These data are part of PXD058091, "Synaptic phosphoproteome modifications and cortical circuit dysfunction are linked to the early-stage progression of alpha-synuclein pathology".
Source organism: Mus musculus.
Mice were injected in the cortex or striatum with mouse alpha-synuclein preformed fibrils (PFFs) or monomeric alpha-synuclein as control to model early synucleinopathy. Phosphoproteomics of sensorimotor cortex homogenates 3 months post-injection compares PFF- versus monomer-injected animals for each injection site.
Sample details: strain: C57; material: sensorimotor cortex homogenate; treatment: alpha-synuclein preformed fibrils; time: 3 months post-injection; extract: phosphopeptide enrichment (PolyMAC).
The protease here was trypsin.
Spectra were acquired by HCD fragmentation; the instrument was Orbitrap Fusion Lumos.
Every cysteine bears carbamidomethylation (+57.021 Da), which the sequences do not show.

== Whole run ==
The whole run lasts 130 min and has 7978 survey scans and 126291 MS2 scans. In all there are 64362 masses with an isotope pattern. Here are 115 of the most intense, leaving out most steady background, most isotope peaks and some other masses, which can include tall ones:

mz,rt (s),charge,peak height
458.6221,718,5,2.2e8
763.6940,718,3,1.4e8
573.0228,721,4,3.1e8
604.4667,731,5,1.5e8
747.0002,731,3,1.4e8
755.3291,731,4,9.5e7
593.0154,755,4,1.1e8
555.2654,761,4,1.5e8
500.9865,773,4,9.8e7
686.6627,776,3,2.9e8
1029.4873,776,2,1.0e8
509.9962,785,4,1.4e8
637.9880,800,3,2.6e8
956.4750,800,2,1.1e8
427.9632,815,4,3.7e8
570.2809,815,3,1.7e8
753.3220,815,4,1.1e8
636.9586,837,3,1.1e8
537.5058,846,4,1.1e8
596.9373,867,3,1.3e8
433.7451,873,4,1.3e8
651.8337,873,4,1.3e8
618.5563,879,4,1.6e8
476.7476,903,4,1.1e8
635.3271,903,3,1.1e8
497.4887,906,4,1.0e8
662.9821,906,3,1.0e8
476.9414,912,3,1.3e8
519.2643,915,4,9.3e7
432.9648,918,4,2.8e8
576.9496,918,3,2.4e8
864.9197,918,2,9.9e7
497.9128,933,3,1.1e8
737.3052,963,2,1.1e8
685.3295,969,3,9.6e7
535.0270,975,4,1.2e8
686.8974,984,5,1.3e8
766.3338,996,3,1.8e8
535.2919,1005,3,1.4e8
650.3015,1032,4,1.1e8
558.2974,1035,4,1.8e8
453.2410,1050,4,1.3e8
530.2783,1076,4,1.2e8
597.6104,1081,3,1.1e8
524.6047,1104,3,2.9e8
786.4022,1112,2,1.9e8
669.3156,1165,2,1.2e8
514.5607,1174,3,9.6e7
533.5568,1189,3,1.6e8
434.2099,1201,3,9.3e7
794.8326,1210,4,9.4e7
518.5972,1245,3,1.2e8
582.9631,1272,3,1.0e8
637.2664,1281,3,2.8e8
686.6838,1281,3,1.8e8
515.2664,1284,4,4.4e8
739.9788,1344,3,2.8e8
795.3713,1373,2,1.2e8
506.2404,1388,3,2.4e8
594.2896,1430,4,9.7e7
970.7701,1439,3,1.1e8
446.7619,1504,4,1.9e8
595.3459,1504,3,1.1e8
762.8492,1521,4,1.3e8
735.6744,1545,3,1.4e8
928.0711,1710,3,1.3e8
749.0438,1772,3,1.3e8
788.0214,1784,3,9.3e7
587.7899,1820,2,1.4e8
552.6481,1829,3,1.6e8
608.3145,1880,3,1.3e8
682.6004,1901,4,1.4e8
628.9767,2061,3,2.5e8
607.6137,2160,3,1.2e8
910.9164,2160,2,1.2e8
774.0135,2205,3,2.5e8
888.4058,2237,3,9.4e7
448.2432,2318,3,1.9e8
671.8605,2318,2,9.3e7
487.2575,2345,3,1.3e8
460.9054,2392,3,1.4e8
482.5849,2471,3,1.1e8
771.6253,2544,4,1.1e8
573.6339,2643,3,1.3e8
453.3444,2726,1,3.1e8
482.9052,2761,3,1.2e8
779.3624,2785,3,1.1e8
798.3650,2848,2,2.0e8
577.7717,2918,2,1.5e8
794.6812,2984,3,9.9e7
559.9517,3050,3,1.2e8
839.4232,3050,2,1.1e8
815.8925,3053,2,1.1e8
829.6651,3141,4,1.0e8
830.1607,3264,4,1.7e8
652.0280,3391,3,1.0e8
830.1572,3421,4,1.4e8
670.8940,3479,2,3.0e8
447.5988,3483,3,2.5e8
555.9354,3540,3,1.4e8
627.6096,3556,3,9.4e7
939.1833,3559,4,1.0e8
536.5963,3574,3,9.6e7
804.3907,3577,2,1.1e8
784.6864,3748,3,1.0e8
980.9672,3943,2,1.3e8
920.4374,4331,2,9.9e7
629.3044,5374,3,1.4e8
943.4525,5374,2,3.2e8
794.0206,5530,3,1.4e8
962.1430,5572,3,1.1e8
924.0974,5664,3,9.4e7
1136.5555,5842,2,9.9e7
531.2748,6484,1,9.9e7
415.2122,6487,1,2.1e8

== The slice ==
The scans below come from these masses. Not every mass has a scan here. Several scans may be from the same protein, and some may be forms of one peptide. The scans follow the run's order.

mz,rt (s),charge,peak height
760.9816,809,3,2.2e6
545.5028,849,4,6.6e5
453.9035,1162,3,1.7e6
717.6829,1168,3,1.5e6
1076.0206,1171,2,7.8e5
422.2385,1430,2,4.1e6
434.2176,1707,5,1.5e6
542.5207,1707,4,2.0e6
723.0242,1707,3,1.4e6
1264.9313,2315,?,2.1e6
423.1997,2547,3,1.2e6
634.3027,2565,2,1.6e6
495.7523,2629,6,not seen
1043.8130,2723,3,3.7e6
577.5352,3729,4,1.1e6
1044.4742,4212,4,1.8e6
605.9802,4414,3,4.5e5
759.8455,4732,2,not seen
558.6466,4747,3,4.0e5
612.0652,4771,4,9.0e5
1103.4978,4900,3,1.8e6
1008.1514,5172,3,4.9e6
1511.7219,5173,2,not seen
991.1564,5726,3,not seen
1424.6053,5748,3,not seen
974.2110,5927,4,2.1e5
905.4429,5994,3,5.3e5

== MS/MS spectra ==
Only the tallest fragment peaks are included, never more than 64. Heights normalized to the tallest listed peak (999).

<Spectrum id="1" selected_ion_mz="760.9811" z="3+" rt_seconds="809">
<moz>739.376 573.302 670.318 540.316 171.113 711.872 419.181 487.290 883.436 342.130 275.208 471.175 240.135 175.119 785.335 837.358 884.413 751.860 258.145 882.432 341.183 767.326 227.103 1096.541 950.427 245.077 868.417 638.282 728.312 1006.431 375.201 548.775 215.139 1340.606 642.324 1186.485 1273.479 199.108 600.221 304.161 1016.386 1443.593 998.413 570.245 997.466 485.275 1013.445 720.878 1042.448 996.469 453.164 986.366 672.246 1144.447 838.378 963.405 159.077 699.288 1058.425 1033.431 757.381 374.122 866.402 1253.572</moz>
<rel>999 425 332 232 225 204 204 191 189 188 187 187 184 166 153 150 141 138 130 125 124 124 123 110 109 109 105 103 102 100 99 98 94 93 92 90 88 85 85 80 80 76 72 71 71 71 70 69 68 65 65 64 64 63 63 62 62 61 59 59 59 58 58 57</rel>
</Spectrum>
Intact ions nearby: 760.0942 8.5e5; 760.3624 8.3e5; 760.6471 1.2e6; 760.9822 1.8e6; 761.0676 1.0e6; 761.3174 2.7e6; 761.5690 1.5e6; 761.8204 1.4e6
Interpreted peaks: 175.119: y1 | 304.161: y2 | 375.201: y3 | 573.302: y5 | 837.358: y7 | 419.181: y7^2+ | 171.113: b2 | 258.145: b3 | 1058.425: b10 | 1186.485: b11 | 1443.593: b13 | 642.324: y6-98 | 739.376: y7-98 | 868.417: y8-98 | 996.469: y9-98 | 1253.572: y11-98 | 1340.606: y12-98 | 1006.431: y18-98^2+ | 240.135: b3-18 | 159.077: internal AS | 199.108: internal PT | 227.103: internal EP | 997.466: y9-98 13C
Candidates:
1. VASAESCHSEQQEPS[Phospho]PTAER with an M+1 precursor 99%

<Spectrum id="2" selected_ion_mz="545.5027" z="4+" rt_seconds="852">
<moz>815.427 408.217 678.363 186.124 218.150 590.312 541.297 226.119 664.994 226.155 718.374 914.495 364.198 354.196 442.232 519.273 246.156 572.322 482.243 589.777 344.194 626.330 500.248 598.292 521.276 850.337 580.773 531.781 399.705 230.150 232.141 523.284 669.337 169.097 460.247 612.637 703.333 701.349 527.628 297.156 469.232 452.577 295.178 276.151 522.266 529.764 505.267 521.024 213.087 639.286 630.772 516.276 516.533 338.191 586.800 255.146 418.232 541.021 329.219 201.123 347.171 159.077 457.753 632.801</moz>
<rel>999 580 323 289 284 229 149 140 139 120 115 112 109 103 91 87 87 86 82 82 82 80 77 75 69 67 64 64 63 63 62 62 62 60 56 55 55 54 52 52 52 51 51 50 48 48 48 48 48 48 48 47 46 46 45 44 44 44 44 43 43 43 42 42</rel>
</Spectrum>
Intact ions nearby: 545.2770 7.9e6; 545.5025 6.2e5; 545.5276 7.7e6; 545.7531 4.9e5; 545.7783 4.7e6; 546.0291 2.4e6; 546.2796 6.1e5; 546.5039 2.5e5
Interpreted peaks: no assignments
Candidates: none found

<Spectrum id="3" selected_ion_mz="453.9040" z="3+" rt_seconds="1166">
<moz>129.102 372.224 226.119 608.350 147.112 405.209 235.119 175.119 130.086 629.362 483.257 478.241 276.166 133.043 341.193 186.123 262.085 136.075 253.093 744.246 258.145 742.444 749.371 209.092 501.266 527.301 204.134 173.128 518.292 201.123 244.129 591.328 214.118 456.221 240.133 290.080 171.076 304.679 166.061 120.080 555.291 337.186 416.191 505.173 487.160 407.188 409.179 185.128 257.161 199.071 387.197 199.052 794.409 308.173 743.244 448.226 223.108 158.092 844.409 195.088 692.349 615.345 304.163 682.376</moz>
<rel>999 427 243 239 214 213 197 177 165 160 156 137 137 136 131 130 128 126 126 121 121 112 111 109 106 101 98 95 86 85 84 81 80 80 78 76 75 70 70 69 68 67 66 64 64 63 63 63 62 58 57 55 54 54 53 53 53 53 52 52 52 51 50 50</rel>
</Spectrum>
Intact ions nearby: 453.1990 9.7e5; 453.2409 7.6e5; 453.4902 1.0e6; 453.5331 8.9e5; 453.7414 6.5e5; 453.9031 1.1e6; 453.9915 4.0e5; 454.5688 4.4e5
Interpreted peaks: 147.112: y1 | 372.224: y3 | 501.266: y4 | 629.362: y5 | 742.444: y6 | 290.080: b2 | 505.173: b4 | 129.102: y1-18 | 130.086: y1-17 | 257.161: y2-18 | 258.145: y2-17 | 483.257: y4-18 | 527.301: y9-17^2+ | 591.328: y10-18^2+ | 487.160: b4-18 | 133.043: a1 | 262.085: a2 | 448.226: precursor-17^3+
Candidates:
1. CEQSLLKEPQK 99%
Apparently also in the isolation window: DKPHVNVGTIGHVDHGK (4+, m/z 453.24): 204.134: y2 | 244.129: b2 | 341.193: y3 | 456.221: y4 | 478.241: b4 | 555.291: y5 | 692.349: y6 | 749.371: y7

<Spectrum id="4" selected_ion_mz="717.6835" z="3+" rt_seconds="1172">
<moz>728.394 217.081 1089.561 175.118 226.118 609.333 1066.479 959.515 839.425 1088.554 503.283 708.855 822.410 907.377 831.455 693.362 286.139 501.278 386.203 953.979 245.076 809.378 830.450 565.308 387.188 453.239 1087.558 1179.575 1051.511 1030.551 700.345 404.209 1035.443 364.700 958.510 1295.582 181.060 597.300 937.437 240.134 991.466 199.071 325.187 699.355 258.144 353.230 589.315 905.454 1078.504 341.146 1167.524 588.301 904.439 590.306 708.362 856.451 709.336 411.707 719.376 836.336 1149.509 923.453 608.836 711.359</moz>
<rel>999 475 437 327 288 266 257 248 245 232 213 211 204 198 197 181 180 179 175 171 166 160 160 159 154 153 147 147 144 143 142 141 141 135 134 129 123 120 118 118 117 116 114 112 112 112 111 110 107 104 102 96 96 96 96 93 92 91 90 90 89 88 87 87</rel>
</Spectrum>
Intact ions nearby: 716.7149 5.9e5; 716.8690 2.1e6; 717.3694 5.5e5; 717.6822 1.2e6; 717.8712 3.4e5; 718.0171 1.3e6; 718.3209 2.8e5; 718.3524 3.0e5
Interpreted peaks: 404.209: y3 | 503.283: y4 | 728.394: y6 | 364.700: y6^2+ | 856.451: y7 | 905.454: y15^2+ | 953.979: y16^2+ | 245.076: b2 | 597.300: b5 | 809.378: b7 | 937.437: b8 | 1066.479: b9 | 1167.524: b10 | 1295.582: b11 | 258.144: y2-18 | 386.203: y3-18 | 387.188: y3-17 | 711.359: y6-17 | 839.425: y7-17 | 1149.509: b10-18 | 217.081: a2 | 325.187: internal PQV | 341.146: internal PDQ | 353.230: internal PVR | 565.308: internal PVRPD
Candidates:
1. DEPVRPDQETQQPQVQEK 99%

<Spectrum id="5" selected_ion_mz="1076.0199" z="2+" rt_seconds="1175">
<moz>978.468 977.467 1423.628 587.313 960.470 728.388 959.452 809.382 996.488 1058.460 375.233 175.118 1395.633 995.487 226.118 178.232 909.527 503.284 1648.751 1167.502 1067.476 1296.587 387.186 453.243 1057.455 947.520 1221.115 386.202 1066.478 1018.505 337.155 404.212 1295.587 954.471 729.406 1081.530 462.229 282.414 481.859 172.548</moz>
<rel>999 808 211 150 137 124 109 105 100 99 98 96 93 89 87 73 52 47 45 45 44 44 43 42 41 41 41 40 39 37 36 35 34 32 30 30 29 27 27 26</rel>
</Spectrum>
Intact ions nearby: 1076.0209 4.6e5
The same neutral mass as scan 4, in a different charge state and at about the same time. Recurring here: that scan's b7, b9, b11, y3, y4 and y6.
Interpreted peaks: 404.212: y3 | 503.284: y4 | 728.388: y6 | 1018.505: y17^2+ | 809.382: b7 | 1066.478: b9 | 1295.587: b11 | 1423.628: b12 | 1648.751: b14 | 386.202: y3-18 | 387.186: y3-17 | 1067.476: b9 13C | 1296.587: b11 13C
Candidates:
1. DEPVRPDQETQQPQVQEK 90%

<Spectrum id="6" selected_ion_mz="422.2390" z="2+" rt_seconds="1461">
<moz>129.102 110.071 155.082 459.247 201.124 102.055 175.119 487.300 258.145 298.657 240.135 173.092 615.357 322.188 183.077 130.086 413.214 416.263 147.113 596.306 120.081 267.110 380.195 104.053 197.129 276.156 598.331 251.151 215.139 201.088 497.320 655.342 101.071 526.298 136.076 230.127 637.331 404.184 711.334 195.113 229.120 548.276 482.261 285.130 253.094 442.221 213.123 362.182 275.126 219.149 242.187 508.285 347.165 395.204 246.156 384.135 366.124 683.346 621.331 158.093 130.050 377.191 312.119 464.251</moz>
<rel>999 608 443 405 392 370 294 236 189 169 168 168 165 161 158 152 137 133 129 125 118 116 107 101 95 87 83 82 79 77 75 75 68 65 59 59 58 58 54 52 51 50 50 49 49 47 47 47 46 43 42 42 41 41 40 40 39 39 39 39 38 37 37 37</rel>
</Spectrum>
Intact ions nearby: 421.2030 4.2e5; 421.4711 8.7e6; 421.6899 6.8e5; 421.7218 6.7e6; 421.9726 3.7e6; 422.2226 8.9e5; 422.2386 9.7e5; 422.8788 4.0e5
Interpreted peaks: 175.119: y1 | 246.156: y2 | 416.263: y4 | 487.300: y5 | 615.357: y6 | 229.120: b2 | 158.093: y1-17 | 201.124: a2 | 101.071: Imm-Q
Candidates:
1. DLQAGLAR 80%

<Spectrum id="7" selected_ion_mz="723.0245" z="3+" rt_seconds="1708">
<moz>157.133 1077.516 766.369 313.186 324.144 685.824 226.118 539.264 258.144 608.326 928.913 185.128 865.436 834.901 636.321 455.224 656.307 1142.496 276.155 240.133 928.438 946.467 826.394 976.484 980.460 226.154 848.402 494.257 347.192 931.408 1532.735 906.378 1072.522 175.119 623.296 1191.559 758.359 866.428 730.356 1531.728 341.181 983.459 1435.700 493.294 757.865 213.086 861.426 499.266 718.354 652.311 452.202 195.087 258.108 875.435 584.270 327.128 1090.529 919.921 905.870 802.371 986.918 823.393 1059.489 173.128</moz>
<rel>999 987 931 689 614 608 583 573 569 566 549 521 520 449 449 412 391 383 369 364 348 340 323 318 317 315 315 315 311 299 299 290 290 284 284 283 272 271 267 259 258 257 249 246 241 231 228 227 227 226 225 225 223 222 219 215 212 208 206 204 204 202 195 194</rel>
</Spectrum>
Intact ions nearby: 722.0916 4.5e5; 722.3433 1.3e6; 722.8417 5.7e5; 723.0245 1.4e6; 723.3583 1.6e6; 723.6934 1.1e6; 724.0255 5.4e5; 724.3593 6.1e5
Interpreted peaks: 276.155: y2 | 347.192: y3 | 494.257: y4 | 623.296: y5 | 865.436: y7 | 980.460: y8 | 1077.516: y9 | 539.264: y9^2+ | 1191.559: y10 | 1531.728: y13 | 766.369: y13^2+ | 834.901: y14^2+ | 185.128: b2 | 313.186: b3 | 499.266: b4 | 636.321: b5 | 848.402: b7 | 976.484: b8 | 1090.529: b9 | 946.467: b16^2+ | 258.144: y2-18 | 757.865: y13-17^2+ | 826.394: y14-17^2+ | 983.459: y16-17^2+ | 1072.522: b9-18 | 157.133: a2 | 608.326: a5 | 213.086: internal PD | 324.144: internal WH | 327.128: internal NPD | 341.181: internal PDK | 452.202: internal QWH | 455.224: internal PDKN | 1532.735: y13 13C
Candidates:
1. ALQWHPDKNPDNKEFAEK 99%

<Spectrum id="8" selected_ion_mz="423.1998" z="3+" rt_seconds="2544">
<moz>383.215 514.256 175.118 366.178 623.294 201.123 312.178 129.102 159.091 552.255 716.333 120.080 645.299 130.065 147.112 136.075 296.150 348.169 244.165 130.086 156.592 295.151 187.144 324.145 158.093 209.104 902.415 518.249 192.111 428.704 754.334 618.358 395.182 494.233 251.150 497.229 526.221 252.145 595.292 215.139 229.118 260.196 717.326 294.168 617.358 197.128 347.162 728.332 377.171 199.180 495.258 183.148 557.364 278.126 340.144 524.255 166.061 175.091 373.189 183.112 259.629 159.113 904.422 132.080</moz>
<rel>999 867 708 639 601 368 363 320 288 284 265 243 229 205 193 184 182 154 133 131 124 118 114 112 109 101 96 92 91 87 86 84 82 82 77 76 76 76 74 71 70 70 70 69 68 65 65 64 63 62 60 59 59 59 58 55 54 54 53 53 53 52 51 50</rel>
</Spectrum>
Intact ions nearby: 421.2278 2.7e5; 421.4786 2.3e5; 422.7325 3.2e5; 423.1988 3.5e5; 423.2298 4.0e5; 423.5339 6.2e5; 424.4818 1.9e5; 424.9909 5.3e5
Interpreted peaks: 175.118: y1 | 312.178: y2 | 156.592: y2^2+ | 383.215: y3 | 192.111: y3^2+ | 514.256: y4 | 645.299: y5 | 716.333: y6 | 902.415: y7 | 347.162: y8^3+ | 229.118: b2 | 366.178: b3 | 552.255: b4 | 623.294: b5 | 754.334: b6 | 158.093: y1-17 | 294.168: y2-18 | 295.151: y2-17 | 497.229: y4-17 | 348.169: b3-18 | 201.123: a2 | 209.104: internal AH | 251.150: internal LH | 296.150: internal HW-28 | 324.145: internal HW | 340.144: internal MAH | 395.182: internal HWA | 526.221: internal HWAM | 159.091: Imm-W
Candidates:
1. DLHWAMMAHR 99%

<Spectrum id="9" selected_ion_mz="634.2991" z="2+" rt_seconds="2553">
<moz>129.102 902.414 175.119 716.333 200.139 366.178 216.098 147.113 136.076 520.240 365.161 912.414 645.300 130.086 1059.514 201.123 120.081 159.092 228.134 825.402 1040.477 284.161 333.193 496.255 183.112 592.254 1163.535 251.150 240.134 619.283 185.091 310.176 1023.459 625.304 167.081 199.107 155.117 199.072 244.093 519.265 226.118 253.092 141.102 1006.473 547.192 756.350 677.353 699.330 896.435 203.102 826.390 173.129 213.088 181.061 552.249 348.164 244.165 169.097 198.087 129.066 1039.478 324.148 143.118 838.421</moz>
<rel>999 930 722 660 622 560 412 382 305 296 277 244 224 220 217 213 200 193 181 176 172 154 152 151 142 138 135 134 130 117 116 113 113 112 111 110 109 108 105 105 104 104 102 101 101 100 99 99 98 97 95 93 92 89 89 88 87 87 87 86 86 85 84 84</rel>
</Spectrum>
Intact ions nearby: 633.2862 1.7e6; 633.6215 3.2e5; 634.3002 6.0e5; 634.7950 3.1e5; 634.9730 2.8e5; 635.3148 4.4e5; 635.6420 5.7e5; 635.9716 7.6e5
Same neutral mass as scan 8, in a different charge state and at about the same time. The peaks in common include that scan's b3, y1, y5, y6 and y7.
Interpreted peaks: 175.119: y1 | 645.300: y5 | 716.333: y6 | 902.414: y7 | 1039.478: y8 | 520.240: y8^2+ | 366.178: b3 | 348.164: b3-18 | 201.123: a2 | 159.092: Imm-W
Candidates:
1. DLHWAMMAHR 95%

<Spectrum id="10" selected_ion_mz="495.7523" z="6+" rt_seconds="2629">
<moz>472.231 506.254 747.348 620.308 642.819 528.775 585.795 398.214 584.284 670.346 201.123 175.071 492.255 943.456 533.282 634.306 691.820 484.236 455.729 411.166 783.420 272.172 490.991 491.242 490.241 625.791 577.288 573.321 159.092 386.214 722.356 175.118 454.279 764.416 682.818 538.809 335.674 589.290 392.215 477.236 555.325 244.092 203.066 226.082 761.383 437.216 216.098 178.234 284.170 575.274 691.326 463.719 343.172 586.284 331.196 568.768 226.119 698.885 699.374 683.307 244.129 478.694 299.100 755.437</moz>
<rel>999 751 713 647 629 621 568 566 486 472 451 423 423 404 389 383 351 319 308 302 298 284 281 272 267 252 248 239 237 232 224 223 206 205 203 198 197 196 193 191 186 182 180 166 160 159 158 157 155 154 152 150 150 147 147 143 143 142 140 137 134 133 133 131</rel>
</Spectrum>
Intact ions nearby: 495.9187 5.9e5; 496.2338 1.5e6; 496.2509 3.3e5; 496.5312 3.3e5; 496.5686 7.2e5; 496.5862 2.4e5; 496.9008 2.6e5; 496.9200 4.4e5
Interpreted peaks: 284.170: y2 | 454.279: y4 | 555.325: y5 | 755.437: y7 | 577.288: y15^3+ | 343.172: b3 | 455.729: b8^2+ | 506.254: b9^2+ | 620.308: b11^2+ | 722.356: b13^2+
Candidates:
1. RADEARPNTIDFGKDDQHFTVTGLHK with an M+1 precursor 90%

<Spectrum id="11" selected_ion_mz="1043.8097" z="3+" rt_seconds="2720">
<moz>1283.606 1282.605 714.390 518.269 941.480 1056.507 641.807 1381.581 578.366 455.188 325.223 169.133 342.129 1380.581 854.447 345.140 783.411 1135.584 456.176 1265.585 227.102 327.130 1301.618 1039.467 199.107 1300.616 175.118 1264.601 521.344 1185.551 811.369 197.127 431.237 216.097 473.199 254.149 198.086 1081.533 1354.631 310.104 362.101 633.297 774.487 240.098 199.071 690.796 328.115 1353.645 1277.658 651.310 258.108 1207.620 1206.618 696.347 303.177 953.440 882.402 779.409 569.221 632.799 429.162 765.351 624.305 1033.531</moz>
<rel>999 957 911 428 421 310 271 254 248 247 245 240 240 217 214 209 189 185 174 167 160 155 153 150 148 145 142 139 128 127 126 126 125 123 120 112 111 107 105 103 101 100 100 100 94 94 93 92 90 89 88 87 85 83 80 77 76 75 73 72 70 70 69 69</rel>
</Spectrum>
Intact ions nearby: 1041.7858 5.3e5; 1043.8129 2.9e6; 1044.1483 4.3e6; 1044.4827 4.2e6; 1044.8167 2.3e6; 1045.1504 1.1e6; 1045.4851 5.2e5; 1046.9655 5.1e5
Interpreted peaks: 175.118: y1 | 303.177: y2 | 431.237: y3 | 518.269: y4 | 714.390: y6 | 1039.467: y9 | 1380.581: y12 | 690.796: y12^2+ | 216.097: b2 | 345.140: b3 | 473.199: b4 | 783.411: y7-98 | 854.447: y8-98 | 941.480: y9-98 | 1056.507: y10-98 | 1185.551: y11-98 | 1282.605: y12-98 | 641.807: y12-98^2+ | 1353.645: y13-98 | 198.086: b2-18 | 199.071: b2-17 | 327.130: b3-18 | 328.115: b3-17 | 455.188: b4-18 | 456.176: b4-17 | 651.310: b6-18 | 779.409: b7-18 | 1033.531: b10-17 | 169.133: internal PV-28 | 197.127: internal PV | 199.107: internal PE-28 | 227.102: internal PE | 240.098: internal EQ-18 | 254.149: internal PVG | 258.108: internal EQ | 325.223: internal PVK | 342.129: internal PED | 362.101: internal MDD | 429.162: internal PEDS | 521.344: internal PVKPV | 578.366: internal PVKPVG | 1283.606: y12-98 13C | 1381.581: y12 13C
Candidates:
1. QSEQPVKPVGPVMDDAAPEDSAS[Phospho]PVSQQR 99%

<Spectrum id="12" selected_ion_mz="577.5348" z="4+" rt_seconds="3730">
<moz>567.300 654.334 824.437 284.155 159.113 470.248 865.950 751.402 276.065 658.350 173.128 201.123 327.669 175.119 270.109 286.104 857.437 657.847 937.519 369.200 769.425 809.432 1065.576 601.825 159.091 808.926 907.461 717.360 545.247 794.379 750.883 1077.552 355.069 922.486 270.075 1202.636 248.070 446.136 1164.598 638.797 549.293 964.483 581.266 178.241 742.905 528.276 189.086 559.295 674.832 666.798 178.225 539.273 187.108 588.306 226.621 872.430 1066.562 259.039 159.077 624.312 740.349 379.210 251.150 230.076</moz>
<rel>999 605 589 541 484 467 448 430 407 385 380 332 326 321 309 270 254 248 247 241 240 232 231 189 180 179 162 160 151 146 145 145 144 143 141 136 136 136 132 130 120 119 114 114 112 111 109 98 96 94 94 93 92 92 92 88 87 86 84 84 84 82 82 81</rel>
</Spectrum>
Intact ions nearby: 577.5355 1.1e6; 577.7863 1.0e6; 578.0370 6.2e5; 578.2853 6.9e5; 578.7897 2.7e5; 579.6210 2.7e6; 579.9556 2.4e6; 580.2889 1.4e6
Interpreted peaks: 175.119: y1 | 369.200: y3 | 470.248: y4 | 567.300: y5 | 284.155: y5^2+ | 654.334: y6 | 327.669: y6^2+ | 824.437: y8 | 937.519: y9 | 1065.576: y10 | 1202.636: y11 | 601.825: y11^2+ | 808.926: y15^2+ | 865.950: y16^2+ | 922.486: y17^2+ | 276.065: b2 | 226.621: y4-18^2+ | 549.293: y5-18 | 742.905: y14-17^2+ | 857.437: y16-17^2+ | 446.136: b4-18 | 248.070: a2 | 159.077: internal TG | 159.113: internal SV-28 | 173.128: internal SI-28 | 187.108: internal SV | 189.086: internal TS | 201.123: internal SI | 230.076: internal ND | 251.150: internal LH | 379.210: internal LHQ | 809.432: y15^2+ 13C
Candidates:
1. DCTSINDSVLHQIGISPTGHR 99%

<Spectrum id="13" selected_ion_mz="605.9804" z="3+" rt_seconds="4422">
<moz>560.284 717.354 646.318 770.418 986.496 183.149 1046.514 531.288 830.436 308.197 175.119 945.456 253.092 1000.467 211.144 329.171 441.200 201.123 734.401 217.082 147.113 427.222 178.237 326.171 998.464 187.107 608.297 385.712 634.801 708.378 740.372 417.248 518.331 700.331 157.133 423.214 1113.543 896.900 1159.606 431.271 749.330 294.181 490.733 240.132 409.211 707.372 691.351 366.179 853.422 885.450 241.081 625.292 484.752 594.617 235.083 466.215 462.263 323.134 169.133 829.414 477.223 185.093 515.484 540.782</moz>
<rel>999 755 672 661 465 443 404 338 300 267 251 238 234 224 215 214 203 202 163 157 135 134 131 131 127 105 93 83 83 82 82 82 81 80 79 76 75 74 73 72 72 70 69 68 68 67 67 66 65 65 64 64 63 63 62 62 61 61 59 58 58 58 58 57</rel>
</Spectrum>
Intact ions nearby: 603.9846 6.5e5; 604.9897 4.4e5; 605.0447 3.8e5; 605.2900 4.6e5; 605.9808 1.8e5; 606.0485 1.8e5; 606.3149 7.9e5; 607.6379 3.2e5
Interpreted peaks: 175.119: y1 | 417.248: y3 | 531.288: y4 | 646.318: y5 | 717.354: y6 | 830.436: y7 | 945.456: y8 | 1046.514: y9 | 1159.606: y10 | 253.092: b2 | 560.284: b5 | 329.171: b6^2+ | 770.418: b7 | 385.712: b7^2+ | 986.496: b9 | 700.331: y6-17 | 235.083: b2-18 | 484.752: b9-18^2+ | 691.351: b13-18^2+ | 183.149: internal PI-28 | 211.144: internal PI | 217.082: internal TD | 308.197: internal PPI | 427.222: internal PITD | 518.331: internal PPIPI
Candidates:
1. DHPPIPITDLADNIER 99%

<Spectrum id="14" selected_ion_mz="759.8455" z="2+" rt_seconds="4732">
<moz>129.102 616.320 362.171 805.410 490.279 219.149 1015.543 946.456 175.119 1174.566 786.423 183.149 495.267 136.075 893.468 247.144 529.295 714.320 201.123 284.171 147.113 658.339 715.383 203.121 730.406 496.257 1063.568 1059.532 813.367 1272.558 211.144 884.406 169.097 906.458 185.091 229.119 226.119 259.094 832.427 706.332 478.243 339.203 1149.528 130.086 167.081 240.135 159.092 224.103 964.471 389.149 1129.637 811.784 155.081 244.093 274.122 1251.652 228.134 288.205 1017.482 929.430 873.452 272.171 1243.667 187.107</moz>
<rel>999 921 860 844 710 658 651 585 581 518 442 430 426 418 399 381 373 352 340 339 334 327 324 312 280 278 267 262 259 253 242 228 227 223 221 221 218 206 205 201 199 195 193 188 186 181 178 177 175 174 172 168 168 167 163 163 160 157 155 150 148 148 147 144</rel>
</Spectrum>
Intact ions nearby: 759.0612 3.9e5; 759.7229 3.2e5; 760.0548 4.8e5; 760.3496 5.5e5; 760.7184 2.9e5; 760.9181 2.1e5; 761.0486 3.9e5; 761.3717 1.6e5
Interpreted peaks: 175.119: y1 | 490.279: y4 | 813.367: y7 | 884.406: y8 | 1272.558: y11 | 247.144: b2 | 362.171: b3 | 616.320: y6-98 | 715.383: y7-98 | 786.423: y8-98 | 946.456: y9-98 | 1174.566: y11-98 | 219.149: a2 | 228.134: internal AVG | 389.149: internal DLC
Candidates:
1. FVDLCAVGS[Phospho]PFAR 99%

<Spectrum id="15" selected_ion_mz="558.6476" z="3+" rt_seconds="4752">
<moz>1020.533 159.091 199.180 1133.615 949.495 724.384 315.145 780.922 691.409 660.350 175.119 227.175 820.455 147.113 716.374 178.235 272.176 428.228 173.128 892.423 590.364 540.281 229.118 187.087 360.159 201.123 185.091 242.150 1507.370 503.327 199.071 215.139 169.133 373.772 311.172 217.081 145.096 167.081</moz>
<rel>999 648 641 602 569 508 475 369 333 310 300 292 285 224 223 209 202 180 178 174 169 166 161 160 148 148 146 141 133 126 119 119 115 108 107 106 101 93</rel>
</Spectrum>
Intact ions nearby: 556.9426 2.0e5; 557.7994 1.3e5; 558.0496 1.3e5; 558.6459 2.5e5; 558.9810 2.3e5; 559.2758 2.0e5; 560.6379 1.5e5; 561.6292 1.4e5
Interpreted peaks: 147.113: y1 | 503.327: y4 | 590.364: y5 | 691.409: y6 | 820.455: y7 | 949.495: y8 | 1020.533: y9 | 1133.615: y10 | 660.350: y11^2+ | 724.384: y13^2+ | 780.922: y14^2+ | 227.175: b2 | 199.180: a2 | 173.128: internal SL-28 | 201.123: internal SL | 242.150: internal LGA | 315.145: internal GAW | 428.228: internal LGAW | 159.091: Imm-W
Candidates:
1. ILGAWLAEETSSLRK 99%

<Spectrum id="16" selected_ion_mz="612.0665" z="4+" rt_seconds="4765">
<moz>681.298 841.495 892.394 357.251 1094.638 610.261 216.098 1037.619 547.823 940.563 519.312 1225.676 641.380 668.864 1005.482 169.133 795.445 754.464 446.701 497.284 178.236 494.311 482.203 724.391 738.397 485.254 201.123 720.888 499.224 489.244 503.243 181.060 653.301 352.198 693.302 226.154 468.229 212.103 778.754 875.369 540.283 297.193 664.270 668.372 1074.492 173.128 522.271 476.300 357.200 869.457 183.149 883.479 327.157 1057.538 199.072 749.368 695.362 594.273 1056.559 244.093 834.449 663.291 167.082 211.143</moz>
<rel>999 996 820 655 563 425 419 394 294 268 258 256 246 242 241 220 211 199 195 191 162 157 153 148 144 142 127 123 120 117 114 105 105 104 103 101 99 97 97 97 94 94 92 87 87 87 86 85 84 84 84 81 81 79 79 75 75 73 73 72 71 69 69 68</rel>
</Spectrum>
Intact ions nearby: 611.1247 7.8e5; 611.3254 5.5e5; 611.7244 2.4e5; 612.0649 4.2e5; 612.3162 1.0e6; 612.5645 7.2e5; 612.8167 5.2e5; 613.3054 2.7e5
Interpreted peaks: 357.251: y3 | 494.311: y4 | 641.380: y5 | 754.464: y6 | 841.495: y7 | 940.563: y8 | 1037.619: y9 | 519.312: y9^2+ | 1094.638: y10 | 547.823: y10^2+ | 1225.676: y11 | 720.888: y13^2+ | 834.449: y16^2+ | 244.093: b2 | 482.203: b4 | 610.261: b5 | 681.298: b6 | 892.394: b9 | 446.701: b9^2+ | 1005.482: b10 | 503.243: b10^2+ | 476.300: y4-18 | 668.372: y12-18^2+ | 668.864: y12-17^2+ | 663.291: b6-18 | 664.270: b6-17 | 875.369: b9-17 | 1074.492: b11-18 | 216.098: a2 | 653.301: a6 | 173.128: internal LS-28 | 183.149: internal PL-28 | 201.123: internal LS | 211.143: internal PL | 212.103: internal PGG | 485.254: internal SLFH | 540.283: internal PGGLSQ
Candidates:
1. DQTHQAPGGLSQMGPVSLFHPLK 99%

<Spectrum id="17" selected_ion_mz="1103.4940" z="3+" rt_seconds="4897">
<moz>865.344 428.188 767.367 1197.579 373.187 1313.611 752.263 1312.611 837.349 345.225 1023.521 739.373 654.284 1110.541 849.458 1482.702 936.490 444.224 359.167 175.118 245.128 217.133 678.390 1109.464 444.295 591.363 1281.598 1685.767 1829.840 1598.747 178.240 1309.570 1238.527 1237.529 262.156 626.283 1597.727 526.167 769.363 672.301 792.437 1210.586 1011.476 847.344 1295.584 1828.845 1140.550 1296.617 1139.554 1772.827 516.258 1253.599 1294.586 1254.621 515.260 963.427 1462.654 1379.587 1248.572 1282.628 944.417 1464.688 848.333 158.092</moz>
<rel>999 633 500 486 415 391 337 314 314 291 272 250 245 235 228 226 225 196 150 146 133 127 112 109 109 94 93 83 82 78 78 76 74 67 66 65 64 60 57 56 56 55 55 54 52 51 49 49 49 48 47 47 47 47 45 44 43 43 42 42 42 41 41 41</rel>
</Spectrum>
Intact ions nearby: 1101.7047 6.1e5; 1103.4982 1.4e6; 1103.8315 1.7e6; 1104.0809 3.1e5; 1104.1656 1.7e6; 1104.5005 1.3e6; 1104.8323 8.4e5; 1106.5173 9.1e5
Interpreted peaks: 175.118: y1 | 345.225: y3 | 444.295: y4 | 591.363: y5 | 678.390: y6 | 792.437: y7 | 849.458: y8 | 936.490: y9 | 1023.521: y10 | 1110.541: y11 | 1197.579: y12 | 1312.611: y13 | 1482.702: y15 | 1597.727: y16 | 1828.845: y19 | 359.167: b3 | 526.167: b4 | 752.263: b6 | 865.344: b7 | 1109.464: b9 | 1237.529: b10 | 1379.587: b12 | 158.092: y1-17 | 1294.586: y13-18 | 1295.584: y13-17 | 1464.688: y15-18 | 428.188: b4-98 | 654.284: b6-98 | 767.367: b7-98 | 847.344: b7-18 | 848.333: b7-17 | 1011.476: b9-98 | 1139.554: b10-98 | 1210.586: b11-98 | 1462.654: b13-18 | 837.349: a7 | 217.133: internal PF-28 | 245.128: internal PF | 373.187: internal PFQ | 444.224: internal PFQA | 515.260: internal PFQAA | 1140.550: b10-98 13C | 1238.527: b10 13C | 1313.611: y13 13C | 1829.840: y19 13C
Candidates:
1. RSDS[Phospho]PEIPFQAATGSSDGLDSSSSGNSFVGLR 95%

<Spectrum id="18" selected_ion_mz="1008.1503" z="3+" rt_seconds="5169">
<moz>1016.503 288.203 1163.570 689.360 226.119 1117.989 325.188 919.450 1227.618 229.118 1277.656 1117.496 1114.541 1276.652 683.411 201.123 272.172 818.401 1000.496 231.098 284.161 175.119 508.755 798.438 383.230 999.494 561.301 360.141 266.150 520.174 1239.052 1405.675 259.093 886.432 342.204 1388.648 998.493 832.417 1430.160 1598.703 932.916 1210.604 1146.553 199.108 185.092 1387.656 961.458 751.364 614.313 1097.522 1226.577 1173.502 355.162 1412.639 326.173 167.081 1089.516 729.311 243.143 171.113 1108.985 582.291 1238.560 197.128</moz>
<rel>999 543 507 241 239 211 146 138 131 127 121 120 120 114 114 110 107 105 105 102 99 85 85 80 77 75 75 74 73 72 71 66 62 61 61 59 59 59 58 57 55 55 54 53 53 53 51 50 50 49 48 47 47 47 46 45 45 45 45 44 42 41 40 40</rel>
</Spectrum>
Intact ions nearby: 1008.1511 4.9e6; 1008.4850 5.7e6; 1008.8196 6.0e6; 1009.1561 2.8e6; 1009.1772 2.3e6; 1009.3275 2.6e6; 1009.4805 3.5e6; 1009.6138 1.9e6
Interpreted peaks: 175.119: y1 | 288.203: y2 | 561.301: y5 | 689.360: y7 | 818.401: y8 | 919.450: y9 | 1016.503: y10 | 508.755: y10^2+ | 1163.570: y11 | 582.291: y11^2+ | 1276.652: y12 | 229.118: b2 | 342.204: b3 | 683.411: b6 | 798.438: b7 | 1000.496: b9 | 1114.541: b10 | 1227.618: b11 | 614.313: b11^2+ | 1387.656: b12 | 998.493: y10-18 | 1146.553: y11-17 | 284.161: b5-17^2+ | 1097.522: b10-17 | 1210.604: b11-17 | 201.123: a2 | 171.113: internal PT-28 | 199.108: internal PT | 231.098: internal TE | 243.143: internal NK | 259.093: internal EE | 360.141: internal TEE | 520.174: internal CTEE | 1277.656: y12 13C | 1388.648: b12 13C
Candidates:
1. DLLNKVDSDNLCTEEIFPTEGAGTDLR 99%

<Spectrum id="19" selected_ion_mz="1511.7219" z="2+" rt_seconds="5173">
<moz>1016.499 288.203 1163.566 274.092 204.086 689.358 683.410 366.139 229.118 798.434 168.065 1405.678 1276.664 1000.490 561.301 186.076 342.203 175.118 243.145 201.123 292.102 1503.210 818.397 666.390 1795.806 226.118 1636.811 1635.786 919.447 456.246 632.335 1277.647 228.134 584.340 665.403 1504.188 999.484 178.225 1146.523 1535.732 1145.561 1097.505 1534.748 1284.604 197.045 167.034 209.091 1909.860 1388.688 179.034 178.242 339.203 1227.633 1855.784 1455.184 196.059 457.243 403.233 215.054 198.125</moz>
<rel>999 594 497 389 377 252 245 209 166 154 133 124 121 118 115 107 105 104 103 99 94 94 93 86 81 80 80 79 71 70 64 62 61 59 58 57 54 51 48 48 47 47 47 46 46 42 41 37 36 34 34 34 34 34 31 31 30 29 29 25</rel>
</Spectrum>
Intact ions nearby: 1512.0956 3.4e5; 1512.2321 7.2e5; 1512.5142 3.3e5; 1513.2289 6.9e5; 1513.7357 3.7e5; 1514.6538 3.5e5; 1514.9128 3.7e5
Same neutral mass as scan 18, in a different charge state and at about the same time. The peaks in common include that scan's y2, y5, y7, y8, y9, y10, y11 and y12.
Interpreted peaks: 175.118: y1 | 288.203: y2 | 403.233: y3 | 561.301: y5 | 632.335: y6 | 689.358: y7 | 818.397: y8 | 919.447: y9 | 1016.499: y10 | 1163.566: y11 | 1276.664: y12 | 1405.678: y13 | 1534.748: y14 | 1635.786: y15 | 1795.806: y16 | 229.118: b2 | 342.203: b3 | 456.246: b4 | 584.340: b5 | 683.410: b6 | 798.434: b7 | 1000.490: b9 | 1227.633: b11 | 999.484: y10-17 | 1145.561: y11-18 | 665.403: b6-18 | 666.390: b6-17 | 1097.505: b10-17 | 201.123: a2 | 1503.210: precursor-17^2+ | 228.134: internal LN | 243.145: internal NK | 457.243: internal NKVD
Candidates:
1. DLLNKVDSDNLCTEEIFPTEGAGTDLR 99%

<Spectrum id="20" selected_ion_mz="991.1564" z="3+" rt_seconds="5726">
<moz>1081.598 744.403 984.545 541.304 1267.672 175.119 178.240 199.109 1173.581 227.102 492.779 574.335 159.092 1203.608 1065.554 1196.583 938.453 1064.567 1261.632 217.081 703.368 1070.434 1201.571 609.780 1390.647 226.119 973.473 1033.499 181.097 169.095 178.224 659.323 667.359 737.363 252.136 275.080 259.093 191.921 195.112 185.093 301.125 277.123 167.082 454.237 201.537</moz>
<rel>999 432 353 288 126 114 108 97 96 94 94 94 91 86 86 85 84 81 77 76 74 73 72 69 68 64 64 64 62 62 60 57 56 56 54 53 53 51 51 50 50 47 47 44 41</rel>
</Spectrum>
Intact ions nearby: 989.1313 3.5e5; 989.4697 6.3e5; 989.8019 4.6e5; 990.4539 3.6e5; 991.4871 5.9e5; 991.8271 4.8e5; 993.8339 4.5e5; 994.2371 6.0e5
Interpreted peaks: 175.119: y1 | 574.335: y5 | 703.368: y6 | 984.545: y9 | 492.779: y9^2+ | 1081.598: y10 | 541.304: y10^2+ | 1267.672: y11 | 609.780: b11^2+ | 659.323: b12^2+ | 1064.567: y10-17 | 667.359: b6-98 | 1390.647: b25-17^2+ | 169.095: internal PA | 195.112: internal PP | 199.109: internal EP-28 | 217.081: internal ES | 227.102: internal EP | 275.080: internal CN | 159.092: Imm-W
Candidates:
1. QMT[Phospho]PVKGEPLGVICNWPPALESALQR 90%

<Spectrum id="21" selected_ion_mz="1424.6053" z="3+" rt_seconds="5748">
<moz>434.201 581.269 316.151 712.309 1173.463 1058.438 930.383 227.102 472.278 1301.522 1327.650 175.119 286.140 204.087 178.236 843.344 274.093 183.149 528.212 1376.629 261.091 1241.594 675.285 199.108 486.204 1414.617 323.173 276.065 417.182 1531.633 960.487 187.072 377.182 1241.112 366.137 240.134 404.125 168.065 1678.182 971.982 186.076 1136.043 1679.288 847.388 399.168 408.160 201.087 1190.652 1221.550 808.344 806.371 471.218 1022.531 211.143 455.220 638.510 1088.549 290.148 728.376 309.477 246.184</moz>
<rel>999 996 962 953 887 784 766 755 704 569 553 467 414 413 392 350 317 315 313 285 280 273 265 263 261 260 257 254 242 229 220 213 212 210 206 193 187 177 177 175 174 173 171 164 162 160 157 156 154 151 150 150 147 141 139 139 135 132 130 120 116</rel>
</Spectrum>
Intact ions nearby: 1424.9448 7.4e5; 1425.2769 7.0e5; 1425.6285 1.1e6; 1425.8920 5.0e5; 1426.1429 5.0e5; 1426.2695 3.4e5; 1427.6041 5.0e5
Interpreted peaks: 175.119: y1 | 290.148: y2 | 377.182: y3 | 434.201: y4 | 581.269: y5 | 712.309: y6 | 843.344: y7 | 930.383: y8 | 1058.438: y9 | 1173.463: y10 | 1301.522: y11 | 1414.617: y12 | 187.072: b2 | 286.140: b3 | 417.182: b4 | 806.371: b7 | 1241.594: b11 | 399.168: b4-18 | 528.212: b5-18 | 675.285: b6-18 | 183.149: internal PL-28 | 211.143: internal PL | 261.091: internal ME | 276.065: internal DC | 404.125: internal CDQ | 408.160: internal MEF | 486.204: internal PLDC
Candidates:
1. EGVMEFLLANHPLDCPICDQGGECDLQDQSMMFGSDR 90%

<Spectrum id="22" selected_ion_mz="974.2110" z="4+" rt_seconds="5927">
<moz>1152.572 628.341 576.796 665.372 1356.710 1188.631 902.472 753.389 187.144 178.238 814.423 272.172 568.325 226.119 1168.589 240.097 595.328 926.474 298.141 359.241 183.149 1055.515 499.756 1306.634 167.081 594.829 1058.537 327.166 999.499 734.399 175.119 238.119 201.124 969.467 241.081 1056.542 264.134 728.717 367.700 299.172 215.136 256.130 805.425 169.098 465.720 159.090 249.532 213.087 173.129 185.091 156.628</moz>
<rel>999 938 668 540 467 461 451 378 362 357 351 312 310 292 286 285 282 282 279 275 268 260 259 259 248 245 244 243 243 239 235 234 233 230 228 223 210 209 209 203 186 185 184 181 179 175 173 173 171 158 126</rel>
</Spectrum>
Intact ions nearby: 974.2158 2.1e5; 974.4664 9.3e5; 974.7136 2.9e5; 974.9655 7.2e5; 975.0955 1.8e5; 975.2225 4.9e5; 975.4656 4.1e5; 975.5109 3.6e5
Interpreted peaks: 175.119: y1 | 359.241: y3 | 628.341: y6 | 814.423: y7 | 499.756: y9^2+ | 1055.515: y10 | 1152.572: y11 | 576.796: y11^2+ | 1188.631: y23^2+ | 215.136: b2 | 187.144: a2 | 238.119: internal TPG-18 | 256.130: internal TPG | 299.172: internal QVA | 159.090: Imm-W
Candidates:
1. TLY[Phospho]EEAEEASDISQQVANLAISPTTPGPSWPGDALR 25%
2. TLYEEAEEASDISQQVANLAIS[Phospho]PTTPGPSWPGDALR 25%
3. TLYEEAEEAS[Phospho]DISQQVANLAISPTTPGPSWPGDALR 20%
4. TLYEEAEEASDIS[Phospho]QQVANLAISPTTPGPSWPGDALR 10%

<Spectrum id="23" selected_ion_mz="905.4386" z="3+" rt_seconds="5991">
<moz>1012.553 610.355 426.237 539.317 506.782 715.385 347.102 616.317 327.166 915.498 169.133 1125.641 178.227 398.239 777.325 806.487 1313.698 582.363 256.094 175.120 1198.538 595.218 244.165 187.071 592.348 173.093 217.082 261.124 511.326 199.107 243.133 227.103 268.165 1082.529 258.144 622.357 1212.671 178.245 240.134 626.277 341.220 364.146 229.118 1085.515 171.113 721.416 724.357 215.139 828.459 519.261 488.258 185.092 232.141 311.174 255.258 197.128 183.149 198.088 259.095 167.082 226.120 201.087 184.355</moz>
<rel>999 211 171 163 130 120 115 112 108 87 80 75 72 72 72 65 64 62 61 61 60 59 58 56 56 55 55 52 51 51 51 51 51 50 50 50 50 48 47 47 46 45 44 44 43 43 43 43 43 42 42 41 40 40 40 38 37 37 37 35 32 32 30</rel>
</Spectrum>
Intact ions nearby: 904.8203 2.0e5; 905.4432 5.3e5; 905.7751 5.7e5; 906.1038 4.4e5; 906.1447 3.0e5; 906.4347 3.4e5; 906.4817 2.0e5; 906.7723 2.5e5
Interpreted peaks: 175.120: y1 | 232.141: y2 | 488.258: y4 | 616.317: y5 | 715.385: y6 | 828.459: y7 | 915.498: y8 | 1012.553: y9 | 506.782: y9^2+ | 1125.641: y10 | 1212.671: y11 | 187.071: b2 | 347.102: b3 | 595.218: b5 | 777.325: b7-18 | 167.082: internal PS-18 | 185.092: internal PS | 197.128: internal TL-18 | 215.139: internal TL | 341.220: internal LVQ
Candidates:
1. DACFTSLMNTLM[Oxidation]TSLPSLVQQQGR 60%
2. DACFTSLM[Oxidation]NTLMTSLPSLVQQQGR 40%

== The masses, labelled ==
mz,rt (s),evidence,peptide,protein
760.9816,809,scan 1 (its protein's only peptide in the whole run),VASAESCHSEQQEPS[Phospho]PTAER with an M+1 precursor,Aagab (rests on one peptide)
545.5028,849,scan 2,unassigned,-
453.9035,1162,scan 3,CEQSLLKEPQK,Ncdn
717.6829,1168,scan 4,DEPVRPDQETQQPQVQEK,Tp53bp1
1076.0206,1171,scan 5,DEPVRPDQETQQPQVQEK,Tp53bp1
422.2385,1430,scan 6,DLQAGLAR (uncertain),"Ncdn, if the peptide is right"
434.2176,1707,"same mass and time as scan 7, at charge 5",ALQWHPDKNPDNKEFAEK,Dnajb2
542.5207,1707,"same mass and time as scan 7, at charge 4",ALQWHPDKNPDNKEFAEK,Dnajb2
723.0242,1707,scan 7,ALQWHPDKNPDNKEFAEK,Dnajb2
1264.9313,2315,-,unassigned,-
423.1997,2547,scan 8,DLHWAMMAHR,Dip2b
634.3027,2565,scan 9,DLHWAMMAHR,Dip2b
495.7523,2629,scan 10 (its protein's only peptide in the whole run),RADEARPNTIDFGKDDQHFTVTGLHK with an M+1 precursor,Ptprf (rests on one peptide)
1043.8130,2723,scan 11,QSEQPVKPVGPVMDDAAPEDSAS[Phospho]PVSQQR,Tp53bp1
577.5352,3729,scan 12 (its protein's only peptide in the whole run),DCTSINDSVLHQIGISPTGHR,Arap2 (rests on one peptide)
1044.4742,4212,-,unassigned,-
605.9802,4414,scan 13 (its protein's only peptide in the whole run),DHPPIPITDLADNIER,Ptprf (rests on one peptide)
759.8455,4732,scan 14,FVDLCAVGS[Phospho]PFAR,Cacna1b
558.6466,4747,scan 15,ILGAWLAEETSSLRK,Ncdn
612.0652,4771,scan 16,DQTHQAPGGLSQMGPVSLFHPLK,Cacna1b
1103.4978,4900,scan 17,RSDS[Phospho]PEIPFQAATGSSDGLDSSSSGNSFVGLR,Tp53bp1
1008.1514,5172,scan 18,DLLNKVDSDNLCTEEIFPTEGAGTDLR,Ndufs1
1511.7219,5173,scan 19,DLLNKVDSDNLCTEEIFPTEGAGTDLR,Ndufs1
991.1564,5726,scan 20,QMT[Phospho]PVKGEPLGVICNWPPALESALQR,Dip2b
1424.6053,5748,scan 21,EGVMEFLLANHPLDCPICDQGGECDLQDQSMMFGSDR,Ndufs1
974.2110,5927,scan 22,TLY[Phospho]EEAEEASDISQQVANLAISPTTPGPSWPGDALR (only a guess),"Ncdn, if the peptide is right"
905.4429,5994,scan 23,DACFTSLMNTLM[Oxidation]TSLPSLVQQQGR (site uncertain),Ncdn

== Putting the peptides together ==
- Scans 3, 15 and 23: 3 peptides of Neurochondrin (Ncdn, Q9Z0E0). These scans cover residues 351-361, 398-412 and 539-562 of its 729 residues. Scans 6 and 22 may belong here too.
- Scans 4, 5, 11 and 17: 3 peptides of TP53-binding protein 1 (Tp53bp1, P70399). These scans cover residues 832-849, 1074-1102 and 1456-1487 of its 1969 residues.
- Scans 8, 9 and 20: 2 peptides of Disco-interacting protein 2 homolog B (Dip2b, Q3UH60). These scans cover residues 318-343 and 612-621 of its 1574 residues.
- Scans 10 and 13: 2 peptides of Receptor-type tyrosine-protein phosphatase F (Ptprf, A2A8L5). These scans cover residues 850-875 and 1319-1334 of its 1898 residues.
- Scans 14 and 16: 2 peptides of Voltage-dependent N-type calcium channel subunit alpha-1B (Cacna1b, O55017). These scans cover residues 438-450 and 1863-1885 of its 2327 residues.
- Scans 18, 19 and 21: 2 peptides of NADH-ubiquinone oxidoreductase 75 kDa subunit, mitochondrial (Ndufs1, Q91VD9). These scans cover residues 114-150 and 356-382 of its 727 residues.